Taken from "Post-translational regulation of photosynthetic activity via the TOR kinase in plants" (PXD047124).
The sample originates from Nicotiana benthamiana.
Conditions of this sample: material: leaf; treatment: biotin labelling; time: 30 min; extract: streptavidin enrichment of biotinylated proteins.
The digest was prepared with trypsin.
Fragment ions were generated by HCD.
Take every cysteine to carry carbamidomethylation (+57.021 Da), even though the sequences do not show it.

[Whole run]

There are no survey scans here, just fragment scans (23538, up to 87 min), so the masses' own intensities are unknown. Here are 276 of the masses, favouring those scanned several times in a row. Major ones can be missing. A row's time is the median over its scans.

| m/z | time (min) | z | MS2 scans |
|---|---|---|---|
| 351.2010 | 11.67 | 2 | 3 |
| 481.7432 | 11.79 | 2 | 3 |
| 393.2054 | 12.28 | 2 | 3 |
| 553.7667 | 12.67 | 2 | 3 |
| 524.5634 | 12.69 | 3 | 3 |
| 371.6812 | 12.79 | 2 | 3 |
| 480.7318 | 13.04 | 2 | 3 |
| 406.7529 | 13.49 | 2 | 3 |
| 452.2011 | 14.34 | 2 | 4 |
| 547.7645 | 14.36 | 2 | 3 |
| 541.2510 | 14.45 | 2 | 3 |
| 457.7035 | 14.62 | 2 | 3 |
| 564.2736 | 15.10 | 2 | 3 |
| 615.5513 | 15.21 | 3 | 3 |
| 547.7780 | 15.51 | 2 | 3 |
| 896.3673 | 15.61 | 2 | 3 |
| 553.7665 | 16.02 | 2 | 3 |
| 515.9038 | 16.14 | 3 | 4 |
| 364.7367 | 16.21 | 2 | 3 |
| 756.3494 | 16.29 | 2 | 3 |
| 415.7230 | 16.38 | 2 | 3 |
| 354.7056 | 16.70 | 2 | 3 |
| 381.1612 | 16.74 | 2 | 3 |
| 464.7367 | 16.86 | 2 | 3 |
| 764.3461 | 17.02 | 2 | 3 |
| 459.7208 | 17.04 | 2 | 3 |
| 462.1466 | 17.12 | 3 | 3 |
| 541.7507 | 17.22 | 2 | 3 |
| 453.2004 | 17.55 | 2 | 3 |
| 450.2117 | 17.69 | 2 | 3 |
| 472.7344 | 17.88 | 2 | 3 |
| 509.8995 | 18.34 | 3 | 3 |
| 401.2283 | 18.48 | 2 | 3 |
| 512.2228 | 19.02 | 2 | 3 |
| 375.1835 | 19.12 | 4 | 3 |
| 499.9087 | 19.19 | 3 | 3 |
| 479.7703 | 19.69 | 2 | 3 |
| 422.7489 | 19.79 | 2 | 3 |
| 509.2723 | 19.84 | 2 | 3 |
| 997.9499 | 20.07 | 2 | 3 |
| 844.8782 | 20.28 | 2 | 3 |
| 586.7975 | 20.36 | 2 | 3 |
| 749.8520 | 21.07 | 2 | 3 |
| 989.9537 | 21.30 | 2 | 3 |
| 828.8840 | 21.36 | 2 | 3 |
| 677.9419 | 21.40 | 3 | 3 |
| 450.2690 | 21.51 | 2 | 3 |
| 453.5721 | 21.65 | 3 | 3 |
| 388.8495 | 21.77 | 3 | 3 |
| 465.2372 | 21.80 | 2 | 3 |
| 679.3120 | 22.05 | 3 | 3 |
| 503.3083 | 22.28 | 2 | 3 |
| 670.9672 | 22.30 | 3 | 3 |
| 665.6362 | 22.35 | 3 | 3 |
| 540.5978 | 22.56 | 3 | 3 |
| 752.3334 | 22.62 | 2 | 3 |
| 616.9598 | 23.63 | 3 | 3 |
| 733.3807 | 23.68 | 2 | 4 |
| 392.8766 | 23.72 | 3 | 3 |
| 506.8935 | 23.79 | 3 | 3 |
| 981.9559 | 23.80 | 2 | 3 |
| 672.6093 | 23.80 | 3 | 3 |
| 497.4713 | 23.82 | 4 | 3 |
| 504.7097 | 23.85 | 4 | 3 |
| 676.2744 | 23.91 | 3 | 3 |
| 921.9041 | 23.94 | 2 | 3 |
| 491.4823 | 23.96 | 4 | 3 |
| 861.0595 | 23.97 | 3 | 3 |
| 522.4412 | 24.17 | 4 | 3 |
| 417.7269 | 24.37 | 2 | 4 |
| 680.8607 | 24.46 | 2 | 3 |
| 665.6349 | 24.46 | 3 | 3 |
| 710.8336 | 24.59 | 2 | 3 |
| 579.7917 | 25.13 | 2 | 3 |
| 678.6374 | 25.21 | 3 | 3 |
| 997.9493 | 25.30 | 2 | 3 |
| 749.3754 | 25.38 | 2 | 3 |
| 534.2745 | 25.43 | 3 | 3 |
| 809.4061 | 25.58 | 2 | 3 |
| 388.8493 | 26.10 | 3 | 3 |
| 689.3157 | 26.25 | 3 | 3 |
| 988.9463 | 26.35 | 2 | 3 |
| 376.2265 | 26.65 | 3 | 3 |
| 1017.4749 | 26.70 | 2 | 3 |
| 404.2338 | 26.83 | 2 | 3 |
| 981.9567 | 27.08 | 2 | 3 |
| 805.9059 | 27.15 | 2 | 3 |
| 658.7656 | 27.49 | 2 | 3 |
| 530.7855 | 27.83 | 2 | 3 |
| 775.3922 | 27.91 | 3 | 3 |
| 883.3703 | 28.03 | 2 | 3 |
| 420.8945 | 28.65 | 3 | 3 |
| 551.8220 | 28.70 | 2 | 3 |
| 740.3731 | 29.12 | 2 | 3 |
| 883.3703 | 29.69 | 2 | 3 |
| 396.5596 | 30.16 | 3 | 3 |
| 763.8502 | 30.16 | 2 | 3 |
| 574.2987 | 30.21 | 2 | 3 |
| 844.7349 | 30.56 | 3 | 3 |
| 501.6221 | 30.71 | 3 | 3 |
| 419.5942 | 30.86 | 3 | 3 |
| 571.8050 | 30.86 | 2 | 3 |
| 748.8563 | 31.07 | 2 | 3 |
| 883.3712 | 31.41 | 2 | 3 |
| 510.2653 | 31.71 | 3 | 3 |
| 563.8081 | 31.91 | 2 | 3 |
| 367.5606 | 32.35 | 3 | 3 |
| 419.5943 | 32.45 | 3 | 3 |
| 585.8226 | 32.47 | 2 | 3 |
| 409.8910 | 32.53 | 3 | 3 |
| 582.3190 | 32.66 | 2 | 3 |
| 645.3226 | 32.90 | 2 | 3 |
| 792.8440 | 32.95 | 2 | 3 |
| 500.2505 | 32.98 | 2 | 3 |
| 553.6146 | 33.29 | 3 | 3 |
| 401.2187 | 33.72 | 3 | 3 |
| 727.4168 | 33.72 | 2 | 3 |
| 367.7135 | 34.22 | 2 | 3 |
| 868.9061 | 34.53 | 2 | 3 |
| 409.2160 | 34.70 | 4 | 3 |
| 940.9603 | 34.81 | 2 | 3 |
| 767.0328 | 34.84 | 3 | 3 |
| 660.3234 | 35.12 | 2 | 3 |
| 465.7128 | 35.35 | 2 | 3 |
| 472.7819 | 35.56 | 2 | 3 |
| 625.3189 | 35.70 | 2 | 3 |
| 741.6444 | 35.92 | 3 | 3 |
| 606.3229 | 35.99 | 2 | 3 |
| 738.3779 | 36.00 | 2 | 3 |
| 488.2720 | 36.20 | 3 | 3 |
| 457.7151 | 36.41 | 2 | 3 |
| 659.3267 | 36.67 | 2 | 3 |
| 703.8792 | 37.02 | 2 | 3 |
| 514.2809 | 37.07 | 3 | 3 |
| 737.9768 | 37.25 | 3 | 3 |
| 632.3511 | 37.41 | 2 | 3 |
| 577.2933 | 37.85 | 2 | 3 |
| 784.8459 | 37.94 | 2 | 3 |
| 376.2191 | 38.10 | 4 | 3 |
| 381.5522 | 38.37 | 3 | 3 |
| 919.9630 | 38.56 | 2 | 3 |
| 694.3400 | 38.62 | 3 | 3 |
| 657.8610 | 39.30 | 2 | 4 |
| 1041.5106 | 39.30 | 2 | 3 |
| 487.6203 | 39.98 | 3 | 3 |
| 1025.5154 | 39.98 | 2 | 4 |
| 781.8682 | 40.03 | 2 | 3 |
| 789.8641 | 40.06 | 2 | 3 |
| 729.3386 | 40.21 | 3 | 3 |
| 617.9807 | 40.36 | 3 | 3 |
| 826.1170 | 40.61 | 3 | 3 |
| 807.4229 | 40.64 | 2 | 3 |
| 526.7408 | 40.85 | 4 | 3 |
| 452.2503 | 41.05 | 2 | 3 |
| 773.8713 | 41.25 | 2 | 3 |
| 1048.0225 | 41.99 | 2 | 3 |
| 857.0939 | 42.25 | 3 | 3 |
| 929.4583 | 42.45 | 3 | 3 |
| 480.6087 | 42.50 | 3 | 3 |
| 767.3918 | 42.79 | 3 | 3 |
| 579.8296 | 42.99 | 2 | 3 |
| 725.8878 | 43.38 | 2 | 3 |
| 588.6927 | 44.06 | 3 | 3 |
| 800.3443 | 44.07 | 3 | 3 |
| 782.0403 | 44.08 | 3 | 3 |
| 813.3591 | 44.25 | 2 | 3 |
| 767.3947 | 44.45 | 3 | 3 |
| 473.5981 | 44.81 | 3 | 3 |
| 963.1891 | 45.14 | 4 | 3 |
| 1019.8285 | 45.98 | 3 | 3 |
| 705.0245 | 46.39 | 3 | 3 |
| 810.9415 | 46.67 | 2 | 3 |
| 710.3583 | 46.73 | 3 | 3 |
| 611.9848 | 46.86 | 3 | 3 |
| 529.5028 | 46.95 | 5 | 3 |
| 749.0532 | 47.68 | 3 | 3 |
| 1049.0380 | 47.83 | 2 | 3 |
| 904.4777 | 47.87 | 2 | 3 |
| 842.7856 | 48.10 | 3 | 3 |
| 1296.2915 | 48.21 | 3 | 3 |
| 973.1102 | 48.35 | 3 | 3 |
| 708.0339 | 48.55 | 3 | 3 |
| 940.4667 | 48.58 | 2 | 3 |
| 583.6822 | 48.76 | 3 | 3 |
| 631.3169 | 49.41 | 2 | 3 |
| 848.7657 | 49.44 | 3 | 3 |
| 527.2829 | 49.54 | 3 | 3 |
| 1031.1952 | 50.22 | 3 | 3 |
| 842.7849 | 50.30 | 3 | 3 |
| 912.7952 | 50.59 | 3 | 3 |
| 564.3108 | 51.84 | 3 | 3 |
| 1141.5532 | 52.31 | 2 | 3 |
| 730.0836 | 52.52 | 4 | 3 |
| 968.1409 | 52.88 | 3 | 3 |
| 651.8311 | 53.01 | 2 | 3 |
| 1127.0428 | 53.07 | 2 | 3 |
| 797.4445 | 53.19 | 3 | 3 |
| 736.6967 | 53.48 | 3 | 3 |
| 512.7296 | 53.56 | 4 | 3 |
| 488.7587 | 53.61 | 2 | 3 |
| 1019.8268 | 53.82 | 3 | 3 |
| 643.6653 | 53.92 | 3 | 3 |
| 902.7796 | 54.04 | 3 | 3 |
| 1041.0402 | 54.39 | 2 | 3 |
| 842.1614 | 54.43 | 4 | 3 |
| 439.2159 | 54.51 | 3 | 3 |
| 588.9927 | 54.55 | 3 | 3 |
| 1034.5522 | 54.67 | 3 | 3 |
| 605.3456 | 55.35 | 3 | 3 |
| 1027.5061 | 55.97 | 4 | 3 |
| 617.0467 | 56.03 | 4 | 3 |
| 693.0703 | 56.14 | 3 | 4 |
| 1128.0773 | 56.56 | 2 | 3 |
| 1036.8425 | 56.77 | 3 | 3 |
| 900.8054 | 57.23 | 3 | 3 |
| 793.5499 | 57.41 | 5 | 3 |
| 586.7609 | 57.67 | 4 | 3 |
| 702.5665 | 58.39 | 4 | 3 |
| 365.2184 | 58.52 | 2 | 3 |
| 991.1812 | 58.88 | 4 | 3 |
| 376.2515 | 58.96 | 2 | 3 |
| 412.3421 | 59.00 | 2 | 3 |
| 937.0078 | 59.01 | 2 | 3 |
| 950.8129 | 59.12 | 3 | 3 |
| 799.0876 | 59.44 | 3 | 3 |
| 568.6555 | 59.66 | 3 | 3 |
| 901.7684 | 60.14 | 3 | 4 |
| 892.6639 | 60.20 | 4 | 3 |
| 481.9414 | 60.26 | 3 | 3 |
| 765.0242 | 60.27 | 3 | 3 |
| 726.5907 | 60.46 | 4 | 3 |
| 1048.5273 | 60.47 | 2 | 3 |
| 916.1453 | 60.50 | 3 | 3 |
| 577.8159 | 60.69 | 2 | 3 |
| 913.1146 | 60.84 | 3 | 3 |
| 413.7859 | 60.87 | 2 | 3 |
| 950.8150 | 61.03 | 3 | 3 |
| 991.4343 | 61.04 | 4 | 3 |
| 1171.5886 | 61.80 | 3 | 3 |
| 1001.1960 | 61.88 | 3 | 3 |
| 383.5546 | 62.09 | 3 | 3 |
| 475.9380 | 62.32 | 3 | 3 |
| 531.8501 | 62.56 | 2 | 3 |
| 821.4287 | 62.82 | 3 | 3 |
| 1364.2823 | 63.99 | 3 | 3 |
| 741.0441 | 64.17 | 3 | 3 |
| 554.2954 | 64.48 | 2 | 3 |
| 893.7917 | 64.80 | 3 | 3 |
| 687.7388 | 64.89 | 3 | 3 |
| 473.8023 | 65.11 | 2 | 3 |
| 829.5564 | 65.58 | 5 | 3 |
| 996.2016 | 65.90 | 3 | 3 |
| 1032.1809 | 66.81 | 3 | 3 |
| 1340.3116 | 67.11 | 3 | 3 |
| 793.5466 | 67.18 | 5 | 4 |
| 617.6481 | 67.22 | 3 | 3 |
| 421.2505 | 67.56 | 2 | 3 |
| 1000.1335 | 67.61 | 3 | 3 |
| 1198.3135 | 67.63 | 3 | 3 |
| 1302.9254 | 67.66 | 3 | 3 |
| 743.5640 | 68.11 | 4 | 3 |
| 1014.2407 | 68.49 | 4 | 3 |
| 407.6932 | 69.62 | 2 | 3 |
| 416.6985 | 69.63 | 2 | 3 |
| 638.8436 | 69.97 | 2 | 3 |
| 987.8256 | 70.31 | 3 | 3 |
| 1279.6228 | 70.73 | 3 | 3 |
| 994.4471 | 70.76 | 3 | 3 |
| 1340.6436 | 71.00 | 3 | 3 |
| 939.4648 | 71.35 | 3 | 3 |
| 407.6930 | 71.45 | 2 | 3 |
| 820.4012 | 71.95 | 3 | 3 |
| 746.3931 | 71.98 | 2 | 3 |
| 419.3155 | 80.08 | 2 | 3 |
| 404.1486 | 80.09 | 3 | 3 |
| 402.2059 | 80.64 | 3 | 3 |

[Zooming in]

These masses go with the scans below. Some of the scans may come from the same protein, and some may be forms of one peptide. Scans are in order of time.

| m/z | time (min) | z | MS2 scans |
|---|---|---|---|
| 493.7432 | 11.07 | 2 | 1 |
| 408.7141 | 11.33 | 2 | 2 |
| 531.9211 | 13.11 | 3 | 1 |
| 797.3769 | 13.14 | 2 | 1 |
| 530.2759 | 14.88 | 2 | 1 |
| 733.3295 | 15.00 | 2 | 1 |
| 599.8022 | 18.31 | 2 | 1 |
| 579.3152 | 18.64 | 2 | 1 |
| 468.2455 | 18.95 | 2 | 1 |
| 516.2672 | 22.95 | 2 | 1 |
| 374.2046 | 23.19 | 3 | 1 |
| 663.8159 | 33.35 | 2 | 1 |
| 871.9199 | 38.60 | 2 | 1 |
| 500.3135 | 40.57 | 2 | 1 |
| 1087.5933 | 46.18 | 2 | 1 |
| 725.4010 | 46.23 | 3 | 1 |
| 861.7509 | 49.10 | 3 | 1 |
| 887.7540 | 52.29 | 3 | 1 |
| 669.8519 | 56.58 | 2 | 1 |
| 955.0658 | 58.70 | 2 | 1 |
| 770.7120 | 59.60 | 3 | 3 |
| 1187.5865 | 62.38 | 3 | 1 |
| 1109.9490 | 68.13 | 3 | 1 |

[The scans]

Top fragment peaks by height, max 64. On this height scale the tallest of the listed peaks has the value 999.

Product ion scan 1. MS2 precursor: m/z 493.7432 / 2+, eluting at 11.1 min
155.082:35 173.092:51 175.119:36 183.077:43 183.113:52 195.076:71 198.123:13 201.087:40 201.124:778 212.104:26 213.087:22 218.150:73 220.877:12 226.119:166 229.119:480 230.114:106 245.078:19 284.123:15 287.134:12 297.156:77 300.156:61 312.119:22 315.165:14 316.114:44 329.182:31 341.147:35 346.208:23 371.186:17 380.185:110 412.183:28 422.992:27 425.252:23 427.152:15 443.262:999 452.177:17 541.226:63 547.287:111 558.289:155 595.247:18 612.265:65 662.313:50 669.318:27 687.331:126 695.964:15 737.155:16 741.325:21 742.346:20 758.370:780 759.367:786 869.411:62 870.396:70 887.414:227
Hits:
#1 VEAEDPQAK (prob. 0.99)
Labelled peaks: {"internal EA-CO": 173.092, "internal EA-H2O": 183.077, "internal PQ-CO": 198.123, "internal EA": 201.087, "a2": 201.124, "internal DP": 213.087, "y2": 218.150, "internal PQ": 226.119, "b2": 229.119, "internal ED": 245.078, "internal PQA": 297.156, "b3": 300.156, "internal AED": 316.114, "y3-NH3": 329.182, "internal DPQ": 341.147, "y3": 346.208, "internal DPQA": 412.183, "y4-H2O": 425.252, "y4": 443.262, "y5": 558.289, "y6-H2O": 669.318, "y6": 687.331, "y7": 758.370, "y8": 887.414}

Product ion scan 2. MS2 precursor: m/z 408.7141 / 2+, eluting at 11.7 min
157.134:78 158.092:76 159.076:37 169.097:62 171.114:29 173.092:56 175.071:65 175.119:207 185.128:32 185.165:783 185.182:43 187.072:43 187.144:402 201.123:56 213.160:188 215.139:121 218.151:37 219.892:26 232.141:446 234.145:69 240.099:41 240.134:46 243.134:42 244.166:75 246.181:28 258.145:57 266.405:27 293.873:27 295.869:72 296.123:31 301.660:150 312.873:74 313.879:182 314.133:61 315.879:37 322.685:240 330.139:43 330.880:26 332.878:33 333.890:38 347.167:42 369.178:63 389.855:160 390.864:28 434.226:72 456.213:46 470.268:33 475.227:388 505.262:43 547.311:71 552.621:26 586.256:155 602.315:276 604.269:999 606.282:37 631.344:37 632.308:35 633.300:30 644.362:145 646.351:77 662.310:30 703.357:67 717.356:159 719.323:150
Hits:
#1 VIEGADGR (prob. 0.99)
Labelled peaks: {"y1-NH3": 158.092, "internal EG-CO": 159.076, "y1": 175.119, "a2": 185.165, "internal EG": 187.072, "b2": 213.160, "internal IE-CO": 215.139, "y2": 232.141, "internal IE": 243.134, "y3-NH3": 330.139, "y3": 347.167, "y5": 475.227, "y6-H2O": 586.256, "y6": 604.269, "y7": 717.356}

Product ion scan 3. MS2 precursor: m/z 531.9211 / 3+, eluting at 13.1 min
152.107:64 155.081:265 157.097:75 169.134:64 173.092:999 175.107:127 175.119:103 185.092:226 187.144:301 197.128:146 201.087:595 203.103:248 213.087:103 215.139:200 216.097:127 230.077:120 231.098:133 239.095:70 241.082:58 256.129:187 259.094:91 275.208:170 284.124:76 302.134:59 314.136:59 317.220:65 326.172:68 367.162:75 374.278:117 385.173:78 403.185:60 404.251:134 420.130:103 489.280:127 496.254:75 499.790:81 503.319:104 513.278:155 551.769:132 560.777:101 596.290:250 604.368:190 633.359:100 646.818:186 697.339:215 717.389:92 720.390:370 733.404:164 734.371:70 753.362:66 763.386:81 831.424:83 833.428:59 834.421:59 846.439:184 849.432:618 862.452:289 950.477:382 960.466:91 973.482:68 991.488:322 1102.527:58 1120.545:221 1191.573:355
Hits:
#1 AETTAEEEETEVKK (prob. 0.99)
Labelled peaks: {"a2": 173.092, "internal TT-CO": 175.107, "internal TT-H2O": 185.092, "b2": 201.087, "internal TT": 203.103, "internal ET-H2O": 213.087, "internal ET": 231.098, "internal EE-H2O": 241.082, "internal EE": 259.094, "y2": 275.208, "b3-H2O": 284.124, "b3": 302.134, "y3": 374.278, "b4-H2O": 385.173, "b4": 403.185, "y8++": 496.254, "y4": 503.319, "y9-H2O++": 551.769, "y9++": 560.777, "y10++": 596.290, "y5": 604.368, "y11++": 646.818, "y12++": 697.339, "y6": 733.404, "y7": 862.452, "y8-H2O": 973.482, "y8": 991.488, "y9-H2O": 1102.527, "y9": 1120.545, "y10": 1191.573}

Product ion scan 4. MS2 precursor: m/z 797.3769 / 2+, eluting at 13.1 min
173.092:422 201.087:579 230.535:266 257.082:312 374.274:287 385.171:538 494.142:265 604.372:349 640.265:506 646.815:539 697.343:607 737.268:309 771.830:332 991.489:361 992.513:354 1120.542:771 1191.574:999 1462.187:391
Same neutral mass as scan 3, in a different charge state and at about the same time. Shared peaks include that scan's b2, y3, y5, y8, y9, y10, y11++ and y12++.
Hits:
#1 AETTAEEEETEVKK (prob. 0.99)
Labelled peaks: {"a2": 173.092, "b2": 201.087, "y3": 374.274, "b4-H2O": 385.171, "y5": 604.372, "y11++": 646.815, "y12++": 697.343, "y8": 991.489, "y9": 1120.542, "y10": 1191.574}

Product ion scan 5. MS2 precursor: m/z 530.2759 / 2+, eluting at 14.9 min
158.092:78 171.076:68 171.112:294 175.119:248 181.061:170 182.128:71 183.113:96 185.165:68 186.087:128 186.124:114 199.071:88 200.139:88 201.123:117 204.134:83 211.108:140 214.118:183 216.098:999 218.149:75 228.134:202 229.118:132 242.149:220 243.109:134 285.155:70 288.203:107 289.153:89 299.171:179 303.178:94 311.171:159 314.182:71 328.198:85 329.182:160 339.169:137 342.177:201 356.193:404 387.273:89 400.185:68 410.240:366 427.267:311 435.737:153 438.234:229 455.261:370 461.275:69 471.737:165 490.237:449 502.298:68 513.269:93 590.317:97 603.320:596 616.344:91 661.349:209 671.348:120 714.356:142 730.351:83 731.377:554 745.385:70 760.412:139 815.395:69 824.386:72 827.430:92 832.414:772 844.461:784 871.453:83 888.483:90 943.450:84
Hits:
#1 VQSENDVIR (prob. 0.99)
Labelled peaks: {"y1-NH3": 158.092, "y1": 175.119, "a2": 200.139, "b2-NH3": 211.108, "b2": 228.134, "y2": 288.203, "y3": 387.273, "y8-H2O++": 471.737, "y4": 502.298, "y5": 616.344, "y6": 745.385, "y7-NH3": 815.395, "y7": 832.414, "y8-NH3": 943.450}

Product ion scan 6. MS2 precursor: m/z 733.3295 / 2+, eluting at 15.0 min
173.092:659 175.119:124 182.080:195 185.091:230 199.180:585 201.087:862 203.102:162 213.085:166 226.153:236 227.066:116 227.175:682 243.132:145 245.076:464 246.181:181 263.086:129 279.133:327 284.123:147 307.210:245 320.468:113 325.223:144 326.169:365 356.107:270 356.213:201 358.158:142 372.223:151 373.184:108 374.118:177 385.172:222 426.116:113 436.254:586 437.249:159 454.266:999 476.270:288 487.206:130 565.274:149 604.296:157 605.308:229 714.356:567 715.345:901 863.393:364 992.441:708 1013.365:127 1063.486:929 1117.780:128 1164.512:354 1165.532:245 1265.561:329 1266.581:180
Compared with scan 4, the neutral mass is about 128.09 Da lighter. The peaks in common include that scan's b2. Shifted by that mass: scan 4's y3 to 246.181 (y2 here), y5 to 476.270 (y4 here), y8 to 863.393 (y7 here), y9 to 992.441 (y8 here), y10 to 1063.486 (y9 here).
Hits:
#1 AETTAEEEETEVK (prob. 0.99)
Labelled peaks: {"a2": 173.092, "b2": 201.087, "y2": 246.181, "b3-H2O": 284.123, "b4-H2O": 385.172, "y4": 476.270, "y5": 605.308, "y7": 863.393, "y8": 992.441, "y9": 1063.486, "y10": 1164.512, "y11": 1265.561}

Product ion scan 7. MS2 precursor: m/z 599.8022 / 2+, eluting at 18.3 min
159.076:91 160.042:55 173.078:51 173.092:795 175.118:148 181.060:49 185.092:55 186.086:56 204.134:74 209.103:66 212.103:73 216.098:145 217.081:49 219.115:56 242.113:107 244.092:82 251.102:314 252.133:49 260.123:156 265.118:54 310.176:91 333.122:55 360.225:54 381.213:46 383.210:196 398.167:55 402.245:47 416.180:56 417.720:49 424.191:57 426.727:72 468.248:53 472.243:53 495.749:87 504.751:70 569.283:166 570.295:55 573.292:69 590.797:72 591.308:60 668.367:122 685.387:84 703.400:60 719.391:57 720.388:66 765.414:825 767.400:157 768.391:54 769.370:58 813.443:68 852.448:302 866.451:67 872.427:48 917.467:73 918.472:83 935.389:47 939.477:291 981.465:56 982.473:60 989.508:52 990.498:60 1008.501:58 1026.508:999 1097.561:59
Hits:
#1 TASSSPVTSSFK (prob. 0.75)
Labelled peaks: {"internal AS": 159.076, "b2": 173.092, "internal SP": 185.092, "b3-H2O": 242.113, "b3": 260.123, "y3": 381.213, "y7++": 383.210, "b5-H2O": 416.180, "y8-H2O++": 417.720, "y8++": 426.727, "y4": 468.248, "internal PVTSS": 472.243, "y10-H2O++": 504.751, "precursor-H2O++": 590.797, "y6": 668.367, "y7": 765.414, "y8": 852.448, "y9": 939.477, "y10-H2O": 1008.501, "y10": 1026.508, "y11": 1097.561}

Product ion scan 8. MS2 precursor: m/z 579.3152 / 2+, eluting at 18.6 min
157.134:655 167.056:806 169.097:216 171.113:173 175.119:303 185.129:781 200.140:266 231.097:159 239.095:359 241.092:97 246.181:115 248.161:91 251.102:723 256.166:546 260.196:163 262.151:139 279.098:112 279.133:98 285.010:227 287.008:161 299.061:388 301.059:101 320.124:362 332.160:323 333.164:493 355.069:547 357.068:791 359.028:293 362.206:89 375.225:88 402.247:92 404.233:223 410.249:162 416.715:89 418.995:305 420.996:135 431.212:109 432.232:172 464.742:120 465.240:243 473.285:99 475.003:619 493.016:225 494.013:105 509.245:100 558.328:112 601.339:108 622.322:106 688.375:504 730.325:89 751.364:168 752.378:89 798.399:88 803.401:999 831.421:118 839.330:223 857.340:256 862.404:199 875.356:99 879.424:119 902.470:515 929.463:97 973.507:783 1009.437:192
Hits:
#1 AIAVDSQAVQR (prob. 0.80)
#2 ALAVDSQAVQR (prob. 0.20)
Leucine and isoleucine cannot be told apart here.
Labelled peaks for the leading candidate: {"a2": 157.134, "y1": 175.119, "b2": 185.129, "b3": 256.166, "y3": 402.247, "y4": 473.285, "y5": 601.339, "y6": 688.375, "y7": 803.401, "y8": 902.470, "y9": 973.507}

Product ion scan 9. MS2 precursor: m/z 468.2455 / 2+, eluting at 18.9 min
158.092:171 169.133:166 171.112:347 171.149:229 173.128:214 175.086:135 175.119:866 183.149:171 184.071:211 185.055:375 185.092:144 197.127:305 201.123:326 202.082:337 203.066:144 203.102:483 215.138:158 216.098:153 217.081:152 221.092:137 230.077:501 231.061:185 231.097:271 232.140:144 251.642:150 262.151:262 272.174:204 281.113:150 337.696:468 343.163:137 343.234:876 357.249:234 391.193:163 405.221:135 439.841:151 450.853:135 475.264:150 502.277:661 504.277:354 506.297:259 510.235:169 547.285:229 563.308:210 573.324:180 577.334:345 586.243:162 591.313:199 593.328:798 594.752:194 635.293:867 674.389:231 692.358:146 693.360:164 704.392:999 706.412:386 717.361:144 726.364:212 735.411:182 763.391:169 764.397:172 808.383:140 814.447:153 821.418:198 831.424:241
Hits:
#1 NDISYPVK (prob. 0.95)
Labelled peaks: {"a2": 202.082, "b2": 230.077, "b3": 343.163, "y3": 343.234, "y4": 506.297, "y5": 593.328, "y6": 706.412}

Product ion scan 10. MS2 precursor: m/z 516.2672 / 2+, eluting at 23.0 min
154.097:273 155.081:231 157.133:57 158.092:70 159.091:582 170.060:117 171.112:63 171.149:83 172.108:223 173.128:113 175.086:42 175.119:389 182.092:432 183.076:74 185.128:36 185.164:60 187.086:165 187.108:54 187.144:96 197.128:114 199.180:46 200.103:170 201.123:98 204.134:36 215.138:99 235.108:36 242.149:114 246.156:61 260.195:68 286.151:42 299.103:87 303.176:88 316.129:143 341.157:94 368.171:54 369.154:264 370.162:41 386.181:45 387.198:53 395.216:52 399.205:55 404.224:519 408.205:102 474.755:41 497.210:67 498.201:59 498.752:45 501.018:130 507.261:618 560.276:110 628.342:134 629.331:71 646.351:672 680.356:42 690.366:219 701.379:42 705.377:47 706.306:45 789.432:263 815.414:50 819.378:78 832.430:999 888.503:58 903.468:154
Hits:
#1 QAWEITQR (prob. 0.99)
Labelled peaks: {"y1-NH3": 158.092, "W immonium": 159.091, "a2": 172.108, "y1": 175.119, "b2-H2O": 182.092, "b2-NH3": 183.076, "internal IT-CO": 187.144, "internal IT-H2O": 197.128, "b2": 200.103, "internal IT": 215.138, "y2-NH3": 286.151, "y2": 303.176, "internal WE": 316.129, "b3-H2O": 368.171, "b3-NH3": 369.154, "b3": 386.181, "y3-NH3": 387.198, "y3": 404.224, "y6-NH3++": 408.205, "b4-H2O": 497.210, "b4-NH3": 498.201, "precursor-H2O++": 507.261, "y5-H2O": 628.342, "y5": 646.351, "y6": 832.430, "y7": 903.468}

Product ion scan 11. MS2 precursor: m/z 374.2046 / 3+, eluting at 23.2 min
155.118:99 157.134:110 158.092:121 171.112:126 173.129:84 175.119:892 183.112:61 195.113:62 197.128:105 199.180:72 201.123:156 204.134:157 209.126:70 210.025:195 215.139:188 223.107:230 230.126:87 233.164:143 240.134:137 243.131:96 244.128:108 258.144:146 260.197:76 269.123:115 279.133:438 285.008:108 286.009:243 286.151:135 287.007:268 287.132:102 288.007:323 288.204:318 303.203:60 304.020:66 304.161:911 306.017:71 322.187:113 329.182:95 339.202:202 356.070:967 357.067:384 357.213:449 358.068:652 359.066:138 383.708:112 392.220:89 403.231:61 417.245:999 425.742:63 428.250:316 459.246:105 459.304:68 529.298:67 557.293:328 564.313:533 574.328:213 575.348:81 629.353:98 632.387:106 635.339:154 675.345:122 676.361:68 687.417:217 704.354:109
Hits:
#1 KEVAEFIER (prob. 0.90)
Labelled peaks: {"y1-NH3": 158.092, "internal VA": 171.112, "y1": 175.119, "y3++": 209.126, "b2-H2O": 240.134, "b2": 258.144, "y2-H2O": 286.151, "y2-NH3": 287.132, "y2": 304.161, "b3-H2O": 339.202, "b3": 357.213, "y3": 417.245, "b4": 428.250, "a5": 529.298, "b5": 557.293, "y4": 564.313, "y5-H2O": 675.345, "a6": 676.361, "b6": 704.354}

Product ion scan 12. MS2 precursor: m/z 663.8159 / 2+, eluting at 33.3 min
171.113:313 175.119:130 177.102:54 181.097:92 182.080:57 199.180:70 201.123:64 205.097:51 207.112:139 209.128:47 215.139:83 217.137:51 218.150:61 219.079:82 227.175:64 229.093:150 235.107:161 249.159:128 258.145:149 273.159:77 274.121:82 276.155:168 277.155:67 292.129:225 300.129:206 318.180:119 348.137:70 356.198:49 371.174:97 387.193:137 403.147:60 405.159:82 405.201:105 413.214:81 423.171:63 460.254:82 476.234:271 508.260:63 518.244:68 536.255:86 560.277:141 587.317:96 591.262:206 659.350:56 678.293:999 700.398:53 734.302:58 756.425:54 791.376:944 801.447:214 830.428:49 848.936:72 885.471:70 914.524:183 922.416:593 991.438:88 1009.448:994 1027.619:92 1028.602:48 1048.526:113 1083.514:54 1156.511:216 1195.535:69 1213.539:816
Hits:
#1 IGFSMISDAEEK (prob. 0.99)
Labelled peaks: {"b2": 171.113, "internal GF-CO": 177.102, "internal IS": 201.123, "internal GF": 205.097, "internal FS-CO": 207.112, "internal SM": 219.079, "internal FS": 235.107, "y2-H2O": 258.145, "y2": 276.155, "internal GFS": 292.129, "b3": 318.180, "internal SDAE": 403.147, "y3": 405.201, "internal GFSM": 423.171, "y4": 476.234, "a5": 508.260, "b5-H2O": 518.244, "b5": 536.255, "y5": 591.262, "y6": 678.293, "y7": 791.376, "y9-H2O": 991.438, "y9": 1009.448, "y10": 1156.511, "y11-H2O": 1195.535, "y11": 1213.539}

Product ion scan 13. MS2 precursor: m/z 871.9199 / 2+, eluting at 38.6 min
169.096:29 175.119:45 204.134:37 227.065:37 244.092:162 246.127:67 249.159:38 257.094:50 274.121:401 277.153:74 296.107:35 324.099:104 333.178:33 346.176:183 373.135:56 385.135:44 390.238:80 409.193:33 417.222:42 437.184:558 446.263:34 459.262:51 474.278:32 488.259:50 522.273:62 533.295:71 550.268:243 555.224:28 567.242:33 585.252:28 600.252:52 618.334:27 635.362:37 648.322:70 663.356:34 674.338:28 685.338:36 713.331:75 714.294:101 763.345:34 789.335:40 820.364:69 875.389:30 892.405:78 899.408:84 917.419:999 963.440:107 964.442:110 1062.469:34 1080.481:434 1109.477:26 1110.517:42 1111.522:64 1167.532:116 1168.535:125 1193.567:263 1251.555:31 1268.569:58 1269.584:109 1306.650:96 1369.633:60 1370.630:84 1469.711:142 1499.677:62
Hits:
#1 ICYILYPGDDSLEGK (prob. 0.99)
Labelled peaks: {"y2": 204.134, "a2": 246.127, "internal YI-CO": 249.159, "b2": 274.121, "internal YI": 277.153, "internal CY-CO": 296.107, "internal CY": 324.099, "y3": 333.178, "internal PGDD": 385.135, "internal YIL": 390.238, "a3": 409.193, "b3": 437.184, "y4": 446.263, "a4": 522.273, "y5": 533.295, "b4": 550.268, "internal PGDDSL": 585.252, "a5": 635.362, "y6": 648.322, "b5": 663.356, "y7": 763.345, "y8": 820.364, "y9-H2O": 899.408, "y9": 917.419, "y10-H2O": 1062.469, "y10": 1080.481, "y11": 1193.567, "y12": 1306.650, "y13": 1469.711}

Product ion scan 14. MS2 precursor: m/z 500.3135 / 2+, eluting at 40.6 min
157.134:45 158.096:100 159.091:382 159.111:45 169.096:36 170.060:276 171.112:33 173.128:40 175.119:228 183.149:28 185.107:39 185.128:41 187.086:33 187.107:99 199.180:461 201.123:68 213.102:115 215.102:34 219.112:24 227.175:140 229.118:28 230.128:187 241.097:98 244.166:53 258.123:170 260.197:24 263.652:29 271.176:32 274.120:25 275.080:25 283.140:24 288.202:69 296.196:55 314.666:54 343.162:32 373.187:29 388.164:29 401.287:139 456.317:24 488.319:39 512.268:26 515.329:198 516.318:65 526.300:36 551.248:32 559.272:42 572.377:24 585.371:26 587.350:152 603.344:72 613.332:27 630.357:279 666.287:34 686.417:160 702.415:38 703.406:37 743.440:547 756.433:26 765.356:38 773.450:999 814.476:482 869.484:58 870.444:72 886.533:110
Hits:
#1 IISVADLIR (prob. 0.99)
Labelled peaks: {"y1": 175.119, "a2": 199.180, "b2": 227.175, "y2-NH3": 271.176, "y2": 288.202, "b3-H2O": 296.196, "y3": 401.287, "y4": 516.318, "y5": 587.350, "y6": 686.417, "y7": 773.450, "y8": 886.533}
Probably co-isolated: WAIDNILR [z=2] - b2 258.123, y4 515.329, y5 630.357, y6 743.440, y7 814.476

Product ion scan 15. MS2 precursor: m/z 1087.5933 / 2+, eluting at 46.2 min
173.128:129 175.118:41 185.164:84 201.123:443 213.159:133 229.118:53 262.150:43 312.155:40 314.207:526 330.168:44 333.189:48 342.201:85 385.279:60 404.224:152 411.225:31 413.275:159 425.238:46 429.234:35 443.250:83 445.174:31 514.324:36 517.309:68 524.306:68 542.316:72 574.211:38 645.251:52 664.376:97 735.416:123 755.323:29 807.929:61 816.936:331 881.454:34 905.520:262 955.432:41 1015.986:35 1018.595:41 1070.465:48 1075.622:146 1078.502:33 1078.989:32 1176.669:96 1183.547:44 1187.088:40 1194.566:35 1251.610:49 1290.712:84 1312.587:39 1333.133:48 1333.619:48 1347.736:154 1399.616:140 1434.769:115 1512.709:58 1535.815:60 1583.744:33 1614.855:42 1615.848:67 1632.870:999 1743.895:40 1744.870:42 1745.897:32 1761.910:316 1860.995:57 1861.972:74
Hits:
#1 TVLVEPTSGNTGIGLAFIAASR (prob. 0.99)
Labelled peaks: {"a2": 173.128, "y1": 175.118, "internal VL-CO": 185.164, "b2": 201.123, "internal VL": 213.159, "internal VE": 229.118, "y2": 262.150, "b3": 314.207, "y3": 333.189, "internal LVE": 342.201, "a4": 385.279, "y4": 404.224, "b4": 413.275, "a5": 514.324, "y5": 517.309, "b5-H2O": 524.306, "b5": 542.316, "y6": 664.376, "y7": 735.416, "y17-H2O++": 807.929, "y17++": 816.936, "y18++": 881.454, "y9": 905.520, "y10": 1018.595, "y11": 1075.622, "y12": 1176.669, "y13": 1290.712, "y14": 1347.736, "y15": 1434.769, "y16": 1535.815, "y17-H2O": 1614.855, "y17-NH3": 1615.848, "y17": 1632.870, "y18-H2O": 1743.895, "y18-NH3": 1744.870, "y18": 1761.910}

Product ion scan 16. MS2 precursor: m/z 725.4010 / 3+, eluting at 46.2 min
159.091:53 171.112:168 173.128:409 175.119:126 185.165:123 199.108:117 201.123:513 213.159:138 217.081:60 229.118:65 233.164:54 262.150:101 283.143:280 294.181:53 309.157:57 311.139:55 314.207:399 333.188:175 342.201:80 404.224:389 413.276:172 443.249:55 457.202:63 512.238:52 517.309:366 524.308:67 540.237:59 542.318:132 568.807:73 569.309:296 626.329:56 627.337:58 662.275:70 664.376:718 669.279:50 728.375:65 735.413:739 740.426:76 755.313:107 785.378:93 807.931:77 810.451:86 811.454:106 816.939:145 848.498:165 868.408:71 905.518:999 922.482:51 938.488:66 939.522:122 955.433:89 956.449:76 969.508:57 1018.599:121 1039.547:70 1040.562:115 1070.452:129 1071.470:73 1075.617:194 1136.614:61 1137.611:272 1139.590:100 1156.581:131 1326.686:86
Same neutral mass as scan 15, in a different charge state and at about the same time. Recurring here: that scan's y4, y5, y6, y7, y9, y10, y11 and y17++.
Hits:
#1 TVLVEPTSGNTGIGLAFIAASR (prob. 0.99)
Labelled peaks: {"internal GI": 171.112, "a2": 173.128, "y1": 175.119, "internal VL-CO": 185.165, "internal PT": 199.108, "b2": 201.123, "internal VL": 213.159, "internal VE": 229.118, "y2": 262.150, "b3": 314.207, "y3": 333.188, "internal LVE": 342.201, "y4": 404.224, "b4": 413.276, "internal PTSGN": 457.202, "y5": 517.309, "b5-H2O": 524.308, "b5": 542.318, "y6": 664.376, "y7": 735.413, "y17-H2O++": 807.931, "y17++": 816.939, "y8": 848.498, "y9": 905.518, "y19-NH3++": 922.482, "y10": 1018.599, "y11": 1075.617, "b12": 1156.581, "b14": 1326.686}

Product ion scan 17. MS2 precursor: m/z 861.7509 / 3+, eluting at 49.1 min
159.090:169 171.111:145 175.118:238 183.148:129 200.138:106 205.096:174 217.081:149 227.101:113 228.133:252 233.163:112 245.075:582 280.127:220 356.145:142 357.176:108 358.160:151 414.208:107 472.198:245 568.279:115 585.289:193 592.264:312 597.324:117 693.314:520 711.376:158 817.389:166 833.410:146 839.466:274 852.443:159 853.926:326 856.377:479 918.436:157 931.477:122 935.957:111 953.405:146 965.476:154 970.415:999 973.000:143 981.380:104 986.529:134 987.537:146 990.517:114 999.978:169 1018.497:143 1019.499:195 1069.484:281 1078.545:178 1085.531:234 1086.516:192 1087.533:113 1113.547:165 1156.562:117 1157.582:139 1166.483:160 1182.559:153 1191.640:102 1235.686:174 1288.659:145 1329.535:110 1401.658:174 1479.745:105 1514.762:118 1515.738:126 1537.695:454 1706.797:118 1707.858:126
Hits:
#1 DEINLWFKPEELVNYTSNS[Formyl]EK (prob. 0.45)
#2 DEINLWFKPEELVNYTS[Formyl]NSEK (prob. 0.45)
These differ only in where the modification sits.
Labelled peaks for the leading candidate: {"W immonium": 159.090, "internal IN-CO": 200.138, "a2": 217.081, "internal PE": 227.101, "internal IN": 228.133, "b2": 245.075, "internal PEE": 356.145, "internal EIN": 357.176, "b3": 358.160, "b4": 472.198, "b5": 585.289, "y5": 592.264, "y6": 693.314, "y14++": 833.410, "y7": 856.377, "b7": 918.436, "y8": 970.415, "y16++": 999.978, "y9": 1069.484, "y18++": 1113.547, "y10": 1182.559, "b11": 1401.658, "b12": 1514.762, "y13": 1537.695}

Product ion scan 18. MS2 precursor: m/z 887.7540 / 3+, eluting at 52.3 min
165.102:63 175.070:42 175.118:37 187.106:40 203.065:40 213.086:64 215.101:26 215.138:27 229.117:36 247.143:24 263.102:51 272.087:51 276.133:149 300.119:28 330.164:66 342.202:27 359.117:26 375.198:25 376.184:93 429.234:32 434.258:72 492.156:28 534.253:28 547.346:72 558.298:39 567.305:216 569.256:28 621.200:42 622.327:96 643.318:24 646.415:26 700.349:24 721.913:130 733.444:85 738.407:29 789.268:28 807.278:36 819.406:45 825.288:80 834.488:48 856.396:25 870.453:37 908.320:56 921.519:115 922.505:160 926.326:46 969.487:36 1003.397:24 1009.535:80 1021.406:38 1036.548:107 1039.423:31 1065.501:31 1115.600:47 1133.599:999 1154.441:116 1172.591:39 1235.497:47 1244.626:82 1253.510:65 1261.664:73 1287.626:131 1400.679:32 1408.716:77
Hits:
#1 DSSSDEGFTLDVFQPDSTSVLSSIK (prob. 0.99)
Labelled peaks: {"a2": 175.070, "internal SV": 187.106, "b2": 203.065, "internal PD": 213.086, "internal DV": 215.101, "internal TL": 215.138, "internal LD": 229.117, "internal VF": 247.143, "b3-H2O": 272.087, "internal FQ": 276.133, "internal PDS": 300.119, "internal TLD": 330.164, "b4-H2O": 359.117, "internal VFQ": 375.198, "internal TLDV": 429.234, "y4": 434.258, "b5": 492.156, "y5": 547.346, "y11-H2O++": 558.298, "y11++": 567.305, "b6": 621.200, "y12-H2O++": 622.327, "y6": 646.415, "y7": 733.444, "b8-H2O": 807.278, "b8": 825.288, "y8": 834.488, "b9-H2O": 908.320, "y9": 921.519, "b9": 926.326, "b10-H2O": 1021.406, "y10": 1036.548, "b10": 1039.423, "y11-H2O": 1115.600, "y11": 1133.599, "b11": 1154.441, "b12-H2O": 1235.497, "y12-NH3": 1244.626, "b12": 1253.510, "y12": 1261.664, "y13": 1408.716}

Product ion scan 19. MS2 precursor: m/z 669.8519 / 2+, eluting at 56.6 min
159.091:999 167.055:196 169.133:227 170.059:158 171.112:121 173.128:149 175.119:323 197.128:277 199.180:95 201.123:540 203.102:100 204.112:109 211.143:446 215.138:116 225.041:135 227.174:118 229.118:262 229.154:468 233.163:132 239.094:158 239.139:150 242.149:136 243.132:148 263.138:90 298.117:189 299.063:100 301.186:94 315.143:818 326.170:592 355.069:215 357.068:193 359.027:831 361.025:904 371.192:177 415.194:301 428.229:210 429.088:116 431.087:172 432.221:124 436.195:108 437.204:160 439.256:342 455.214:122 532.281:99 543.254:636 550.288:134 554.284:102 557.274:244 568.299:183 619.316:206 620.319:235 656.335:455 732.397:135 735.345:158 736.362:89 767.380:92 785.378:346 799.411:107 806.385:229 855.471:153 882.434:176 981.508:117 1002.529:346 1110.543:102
Hits:
#1 DIWQIEPVELP (prob. 0.99)
Labelled peaks: {"W immonium": 159.091, "a2": 201.123, "y2-H2O": 211.143, "b2": 229.118, "y2": 229.154, "internal EPV": 326.170, "internal QIE": 371.192, "b3": 415.194, "internal IWQ": 428.229, "y4-H2O": 439.256, "internal EPVE": 455.214, "b4": 543.254, "internal WQIE": 557.274, "b5": 656.335, "b6": 785.378, "b7": 882.434, "b8": 981.508, "b9": 1110.543}

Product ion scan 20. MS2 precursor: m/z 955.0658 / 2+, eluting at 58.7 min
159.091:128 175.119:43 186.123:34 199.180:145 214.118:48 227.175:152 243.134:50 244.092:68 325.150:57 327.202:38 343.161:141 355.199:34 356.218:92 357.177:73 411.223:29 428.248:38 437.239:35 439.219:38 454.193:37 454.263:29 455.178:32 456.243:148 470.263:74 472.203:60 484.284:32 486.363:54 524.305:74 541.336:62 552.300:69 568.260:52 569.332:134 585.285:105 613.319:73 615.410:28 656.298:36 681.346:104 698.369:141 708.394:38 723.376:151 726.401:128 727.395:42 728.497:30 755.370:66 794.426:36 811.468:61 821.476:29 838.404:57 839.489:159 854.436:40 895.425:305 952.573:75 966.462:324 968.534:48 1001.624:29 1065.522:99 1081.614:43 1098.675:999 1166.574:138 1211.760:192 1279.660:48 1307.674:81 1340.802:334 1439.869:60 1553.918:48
Hits:
#1 ILENVEIPSSVLELLIK (prob. 0.99)
Labelled peaks: {"internal NV-CO": 186.123, "a2": 199.180, "internal NV": 214.118, "b2": 227.175, "internal LE": 243.134, "internal EN": 244.092, "internal ENV-H2O": 325.150, "internal ENV": 343.161, "b3": 356.218, "internal LEN": 357.177, "internal LENV": 456.243, "b4": 470.263, "internal ENVE": 472.203, "y4": 486.363, "y10-NH3++": 541.336, "b5-NH3": 552.300, "b5": 569.332, "internal PSSVLE": 613.319, "y5": 615.410, "b6-NH3": 681.346, "b6": 698.369, "y6": 728.497, "b7-NH3": 794.426, "b7": 811.468, "y9": 1001.624, "y10": 1098.675, "y11": 1211.760, "y12": 1340.802, "y13": 1439.869, "y14": 1553.918}

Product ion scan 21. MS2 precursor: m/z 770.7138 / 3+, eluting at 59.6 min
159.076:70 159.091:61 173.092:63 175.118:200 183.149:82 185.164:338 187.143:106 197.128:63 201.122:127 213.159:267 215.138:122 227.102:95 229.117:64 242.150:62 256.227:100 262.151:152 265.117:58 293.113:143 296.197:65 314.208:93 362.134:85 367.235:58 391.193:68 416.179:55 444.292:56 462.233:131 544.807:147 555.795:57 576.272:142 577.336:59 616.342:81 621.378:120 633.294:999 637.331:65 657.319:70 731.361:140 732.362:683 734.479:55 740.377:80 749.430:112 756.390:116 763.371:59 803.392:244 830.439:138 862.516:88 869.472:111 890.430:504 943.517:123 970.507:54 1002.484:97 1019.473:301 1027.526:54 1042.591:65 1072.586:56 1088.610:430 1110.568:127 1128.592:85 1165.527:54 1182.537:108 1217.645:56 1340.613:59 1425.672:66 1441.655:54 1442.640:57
Hits: none found

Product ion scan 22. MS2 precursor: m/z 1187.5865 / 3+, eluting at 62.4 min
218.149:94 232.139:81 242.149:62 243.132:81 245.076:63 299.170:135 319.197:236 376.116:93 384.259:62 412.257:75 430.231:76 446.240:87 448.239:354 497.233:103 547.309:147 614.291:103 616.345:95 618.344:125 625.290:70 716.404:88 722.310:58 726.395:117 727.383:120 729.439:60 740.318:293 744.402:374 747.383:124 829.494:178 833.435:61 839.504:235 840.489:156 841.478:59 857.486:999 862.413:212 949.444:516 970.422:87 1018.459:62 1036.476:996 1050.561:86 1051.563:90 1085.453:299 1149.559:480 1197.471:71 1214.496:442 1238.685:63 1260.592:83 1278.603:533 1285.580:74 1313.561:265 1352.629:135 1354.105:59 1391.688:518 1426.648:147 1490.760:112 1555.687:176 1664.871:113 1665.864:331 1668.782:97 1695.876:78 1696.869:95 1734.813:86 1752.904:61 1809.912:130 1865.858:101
Hits:
#1 IQGIGAGFIPGNLDQDVMDEVIEISSDEAVETAK (prob. 0.99)
Labelled peaks: {"y2": 218.149, "b2": 242.149, "internal IE": 243.132, "internal DE": 245.076, "b3": 299.170, "y3": 319.197, "internal MDE": 376.116, "a4": 384.259, "b4": 412.257, "y4-H2O": 430.231, "y4": 448.239, "internal PGNLD": 497.233, "y5": 547.309, "y6": 618.344, "internal PGNLDQ": 625.290, "a8": 716.404, "b8-H2O": 726.395, "b8": 744.402, "y7": 747.383, "a9": 829.494, "b9": 857.486, "y8": 862.413, "y9": 949.444, "y10-H2O": 1018.459, "y10": 1036.476, "y11": 1149.559, "b13": 1238.685, "y12-H2O": 1260.592, "y12": 1278.603, "y25++": 1352.629, "y13": 1391.688, "y14": 1490.760, "b17": 1695.876, "b17 iso1": 1696.869, "y16": 1734.813, "y17": 1865.858}

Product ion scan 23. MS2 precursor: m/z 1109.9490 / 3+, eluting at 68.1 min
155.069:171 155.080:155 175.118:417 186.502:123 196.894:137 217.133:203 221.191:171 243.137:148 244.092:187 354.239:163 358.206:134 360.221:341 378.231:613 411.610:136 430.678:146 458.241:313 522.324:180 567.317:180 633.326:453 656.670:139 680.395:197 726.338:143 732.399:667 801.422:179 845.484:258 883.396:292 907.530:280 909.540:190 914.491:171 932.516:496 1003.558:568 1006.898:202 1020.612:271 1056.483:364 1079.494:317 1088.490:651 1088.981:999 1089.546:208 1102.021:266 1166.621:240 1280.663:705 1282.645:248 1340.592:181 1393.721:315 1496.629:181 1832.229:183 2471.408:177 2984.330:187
Hits:
#1 IEGPIAVVQLLETPFVNLINYASLVTTNAAR as its M+1 isotope (prob. 0.80)
#2 IEGPIAVVQLLETPFVN[Deamidated]LINYASLVTTNAAR (prob. 0.10)
A deamidated peptide is hard to tell from a heavier isotope of the unmodified one.
Labelled peaks for the leading candidate: {"internal GP": 155.080, "y1": 175.118, "b2": 243.137, "y9-NH3++": 458.241, "y6": 633.326, "b7": 680.395, "y7": 732.399, "y8": 845.484, "b9": 907.530, "y9-H2O": 914.491, "y9": 932.516, "y10": 1003.558, "b10": 1020.612, "y11": 1166.621, "y12": 1280.663, "y13": 1393.721}

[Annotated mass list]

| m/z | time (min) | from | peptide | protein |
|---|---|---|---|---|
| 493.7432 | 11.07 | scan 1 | VEAEDPQAK | Alpha-1,4 glucan phosphorylase (A0A1U7WS86) |
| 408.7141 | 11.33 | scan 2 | VIEGADGR | Alpha-1,4 glucan phosphorylase (A0A1U7WS86) |
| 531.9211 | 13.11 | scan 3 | AETTAEEEETEVKK | Alpha-1,4 glucan phosphorylase (A0A1U7WS86) |
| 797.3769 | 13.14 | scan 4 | AETTAEEEETEVKK | Alpha-1,4 glucan phosphorylase (A0A1U7WS86) |
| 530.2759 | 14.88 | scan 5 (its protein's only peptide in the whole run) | VQSENDVIR | Dentin sialophosphoprotein-like (A0A1U7Y1E1) (rests on one peptide) |
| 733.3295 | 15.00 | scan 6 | AETTAEEEETEVK | Alpha-1,4 glucan phosphorylase (A0A1U7WS86) |
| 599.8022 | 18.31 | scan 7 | TASSSPVTSSFK (uncertain) | - |
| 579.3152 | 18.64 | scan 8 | AIAVDSQAVQR (I or L uncertain) | AP-1 complex subunit gamma (A0A1U7W275) |
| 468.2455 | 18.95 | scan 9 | NDISYPVK | Alpha-1,4 glucan phosphorylase (A0A1U7WS86) |
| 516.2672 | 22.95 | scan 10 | QAWEITQR | Alpha-1,4 glucan phosphorylase (A0A1U7WS86) |
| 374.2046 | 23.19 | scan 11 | KEVAEFIER | Glutamate--glyoxylate aminotransferase 2 (A0A1U7VJI5) |
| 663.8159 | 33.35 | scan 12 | IGFSMISDAEEK | Cysteine synthase (A0A1U7W303) |
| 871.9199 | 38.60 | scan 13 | ICYILYPGDDSLEGK | Alpha-1,4 glucan phosphorylase (A0A1U7WS86) |
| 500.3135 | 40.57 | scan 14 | IISVADLIR | a variant or close relative of Bifunctional riboflavin biosynthesis protein RIBA 1, chloroplastic-like (A0A1U7WEC8) |
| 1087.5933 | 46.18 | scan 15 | TVLVEPTSGNTGIGLAFIAASR | Cysteine synthase (A0A1U7W303) |
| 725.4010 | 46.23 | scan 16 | TVLVEPTSGNTGIGLAFIAASR | Cysteine synthase (A0A1U7W303) |
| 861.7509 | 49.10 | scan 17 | DEINLWFKPEELVNYTSNS[Formyl]EK (site uncertain) | Nucleoside diphosphate kinase 3 (A0AC58SHZ7) |
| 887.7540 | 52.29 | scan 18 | DSSSDEGFTLDVFQPDSTSVLSSIK | Alpha-1,4 glucan phosphorylase (A0A1U7WS86) |
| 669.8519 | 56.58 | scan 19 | DIWQIEPVELP | Alpha-1,4 glucan phosphorylase (A0A1U7WS86) |
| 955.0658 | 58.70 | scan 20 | ILENVEIPSSVLELLIK | Alpha-1,4 glucan phosphorylase (A0A1U7WS86) |
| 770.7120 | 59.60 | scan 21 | unknown | - |
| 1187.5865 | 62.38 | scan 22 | IQGIGAGFIPGNLDQDVMDEVIEISSDEAVETAK | Cysteine synthase (A0A1U7W303) |
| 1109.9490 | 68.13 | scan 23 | IEGPIAVVQLLETPFVNLINYASLVTTNAAR as its M+1 isotope (uncertain) | Nicotinate phosphoribosyltransferase (A0A1U7UXA6) |

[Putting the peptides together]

- Scans 1, 2, 3, 4, 6, 9, 10, 13, 18, 19 and 20: 10 peptides of Alpha-1,4 glucan phosphorylase (LOC104227105, A0A1U7WS86, Nicotiana sylvestris). These scans cover residues 66-90, 252-259, 264-271, 335-349, 418-425, 490-506, 545-567 and 972-982 of its 982 residues.
- Scans 12, 15, 16 and 22: 3 peptides of Cysteine synthase (LOC104219371, A0A1U7W303, Nicotiana sylvestris). These scans cover residues 114-125, 133-154 and 288-321 of its 387 residues.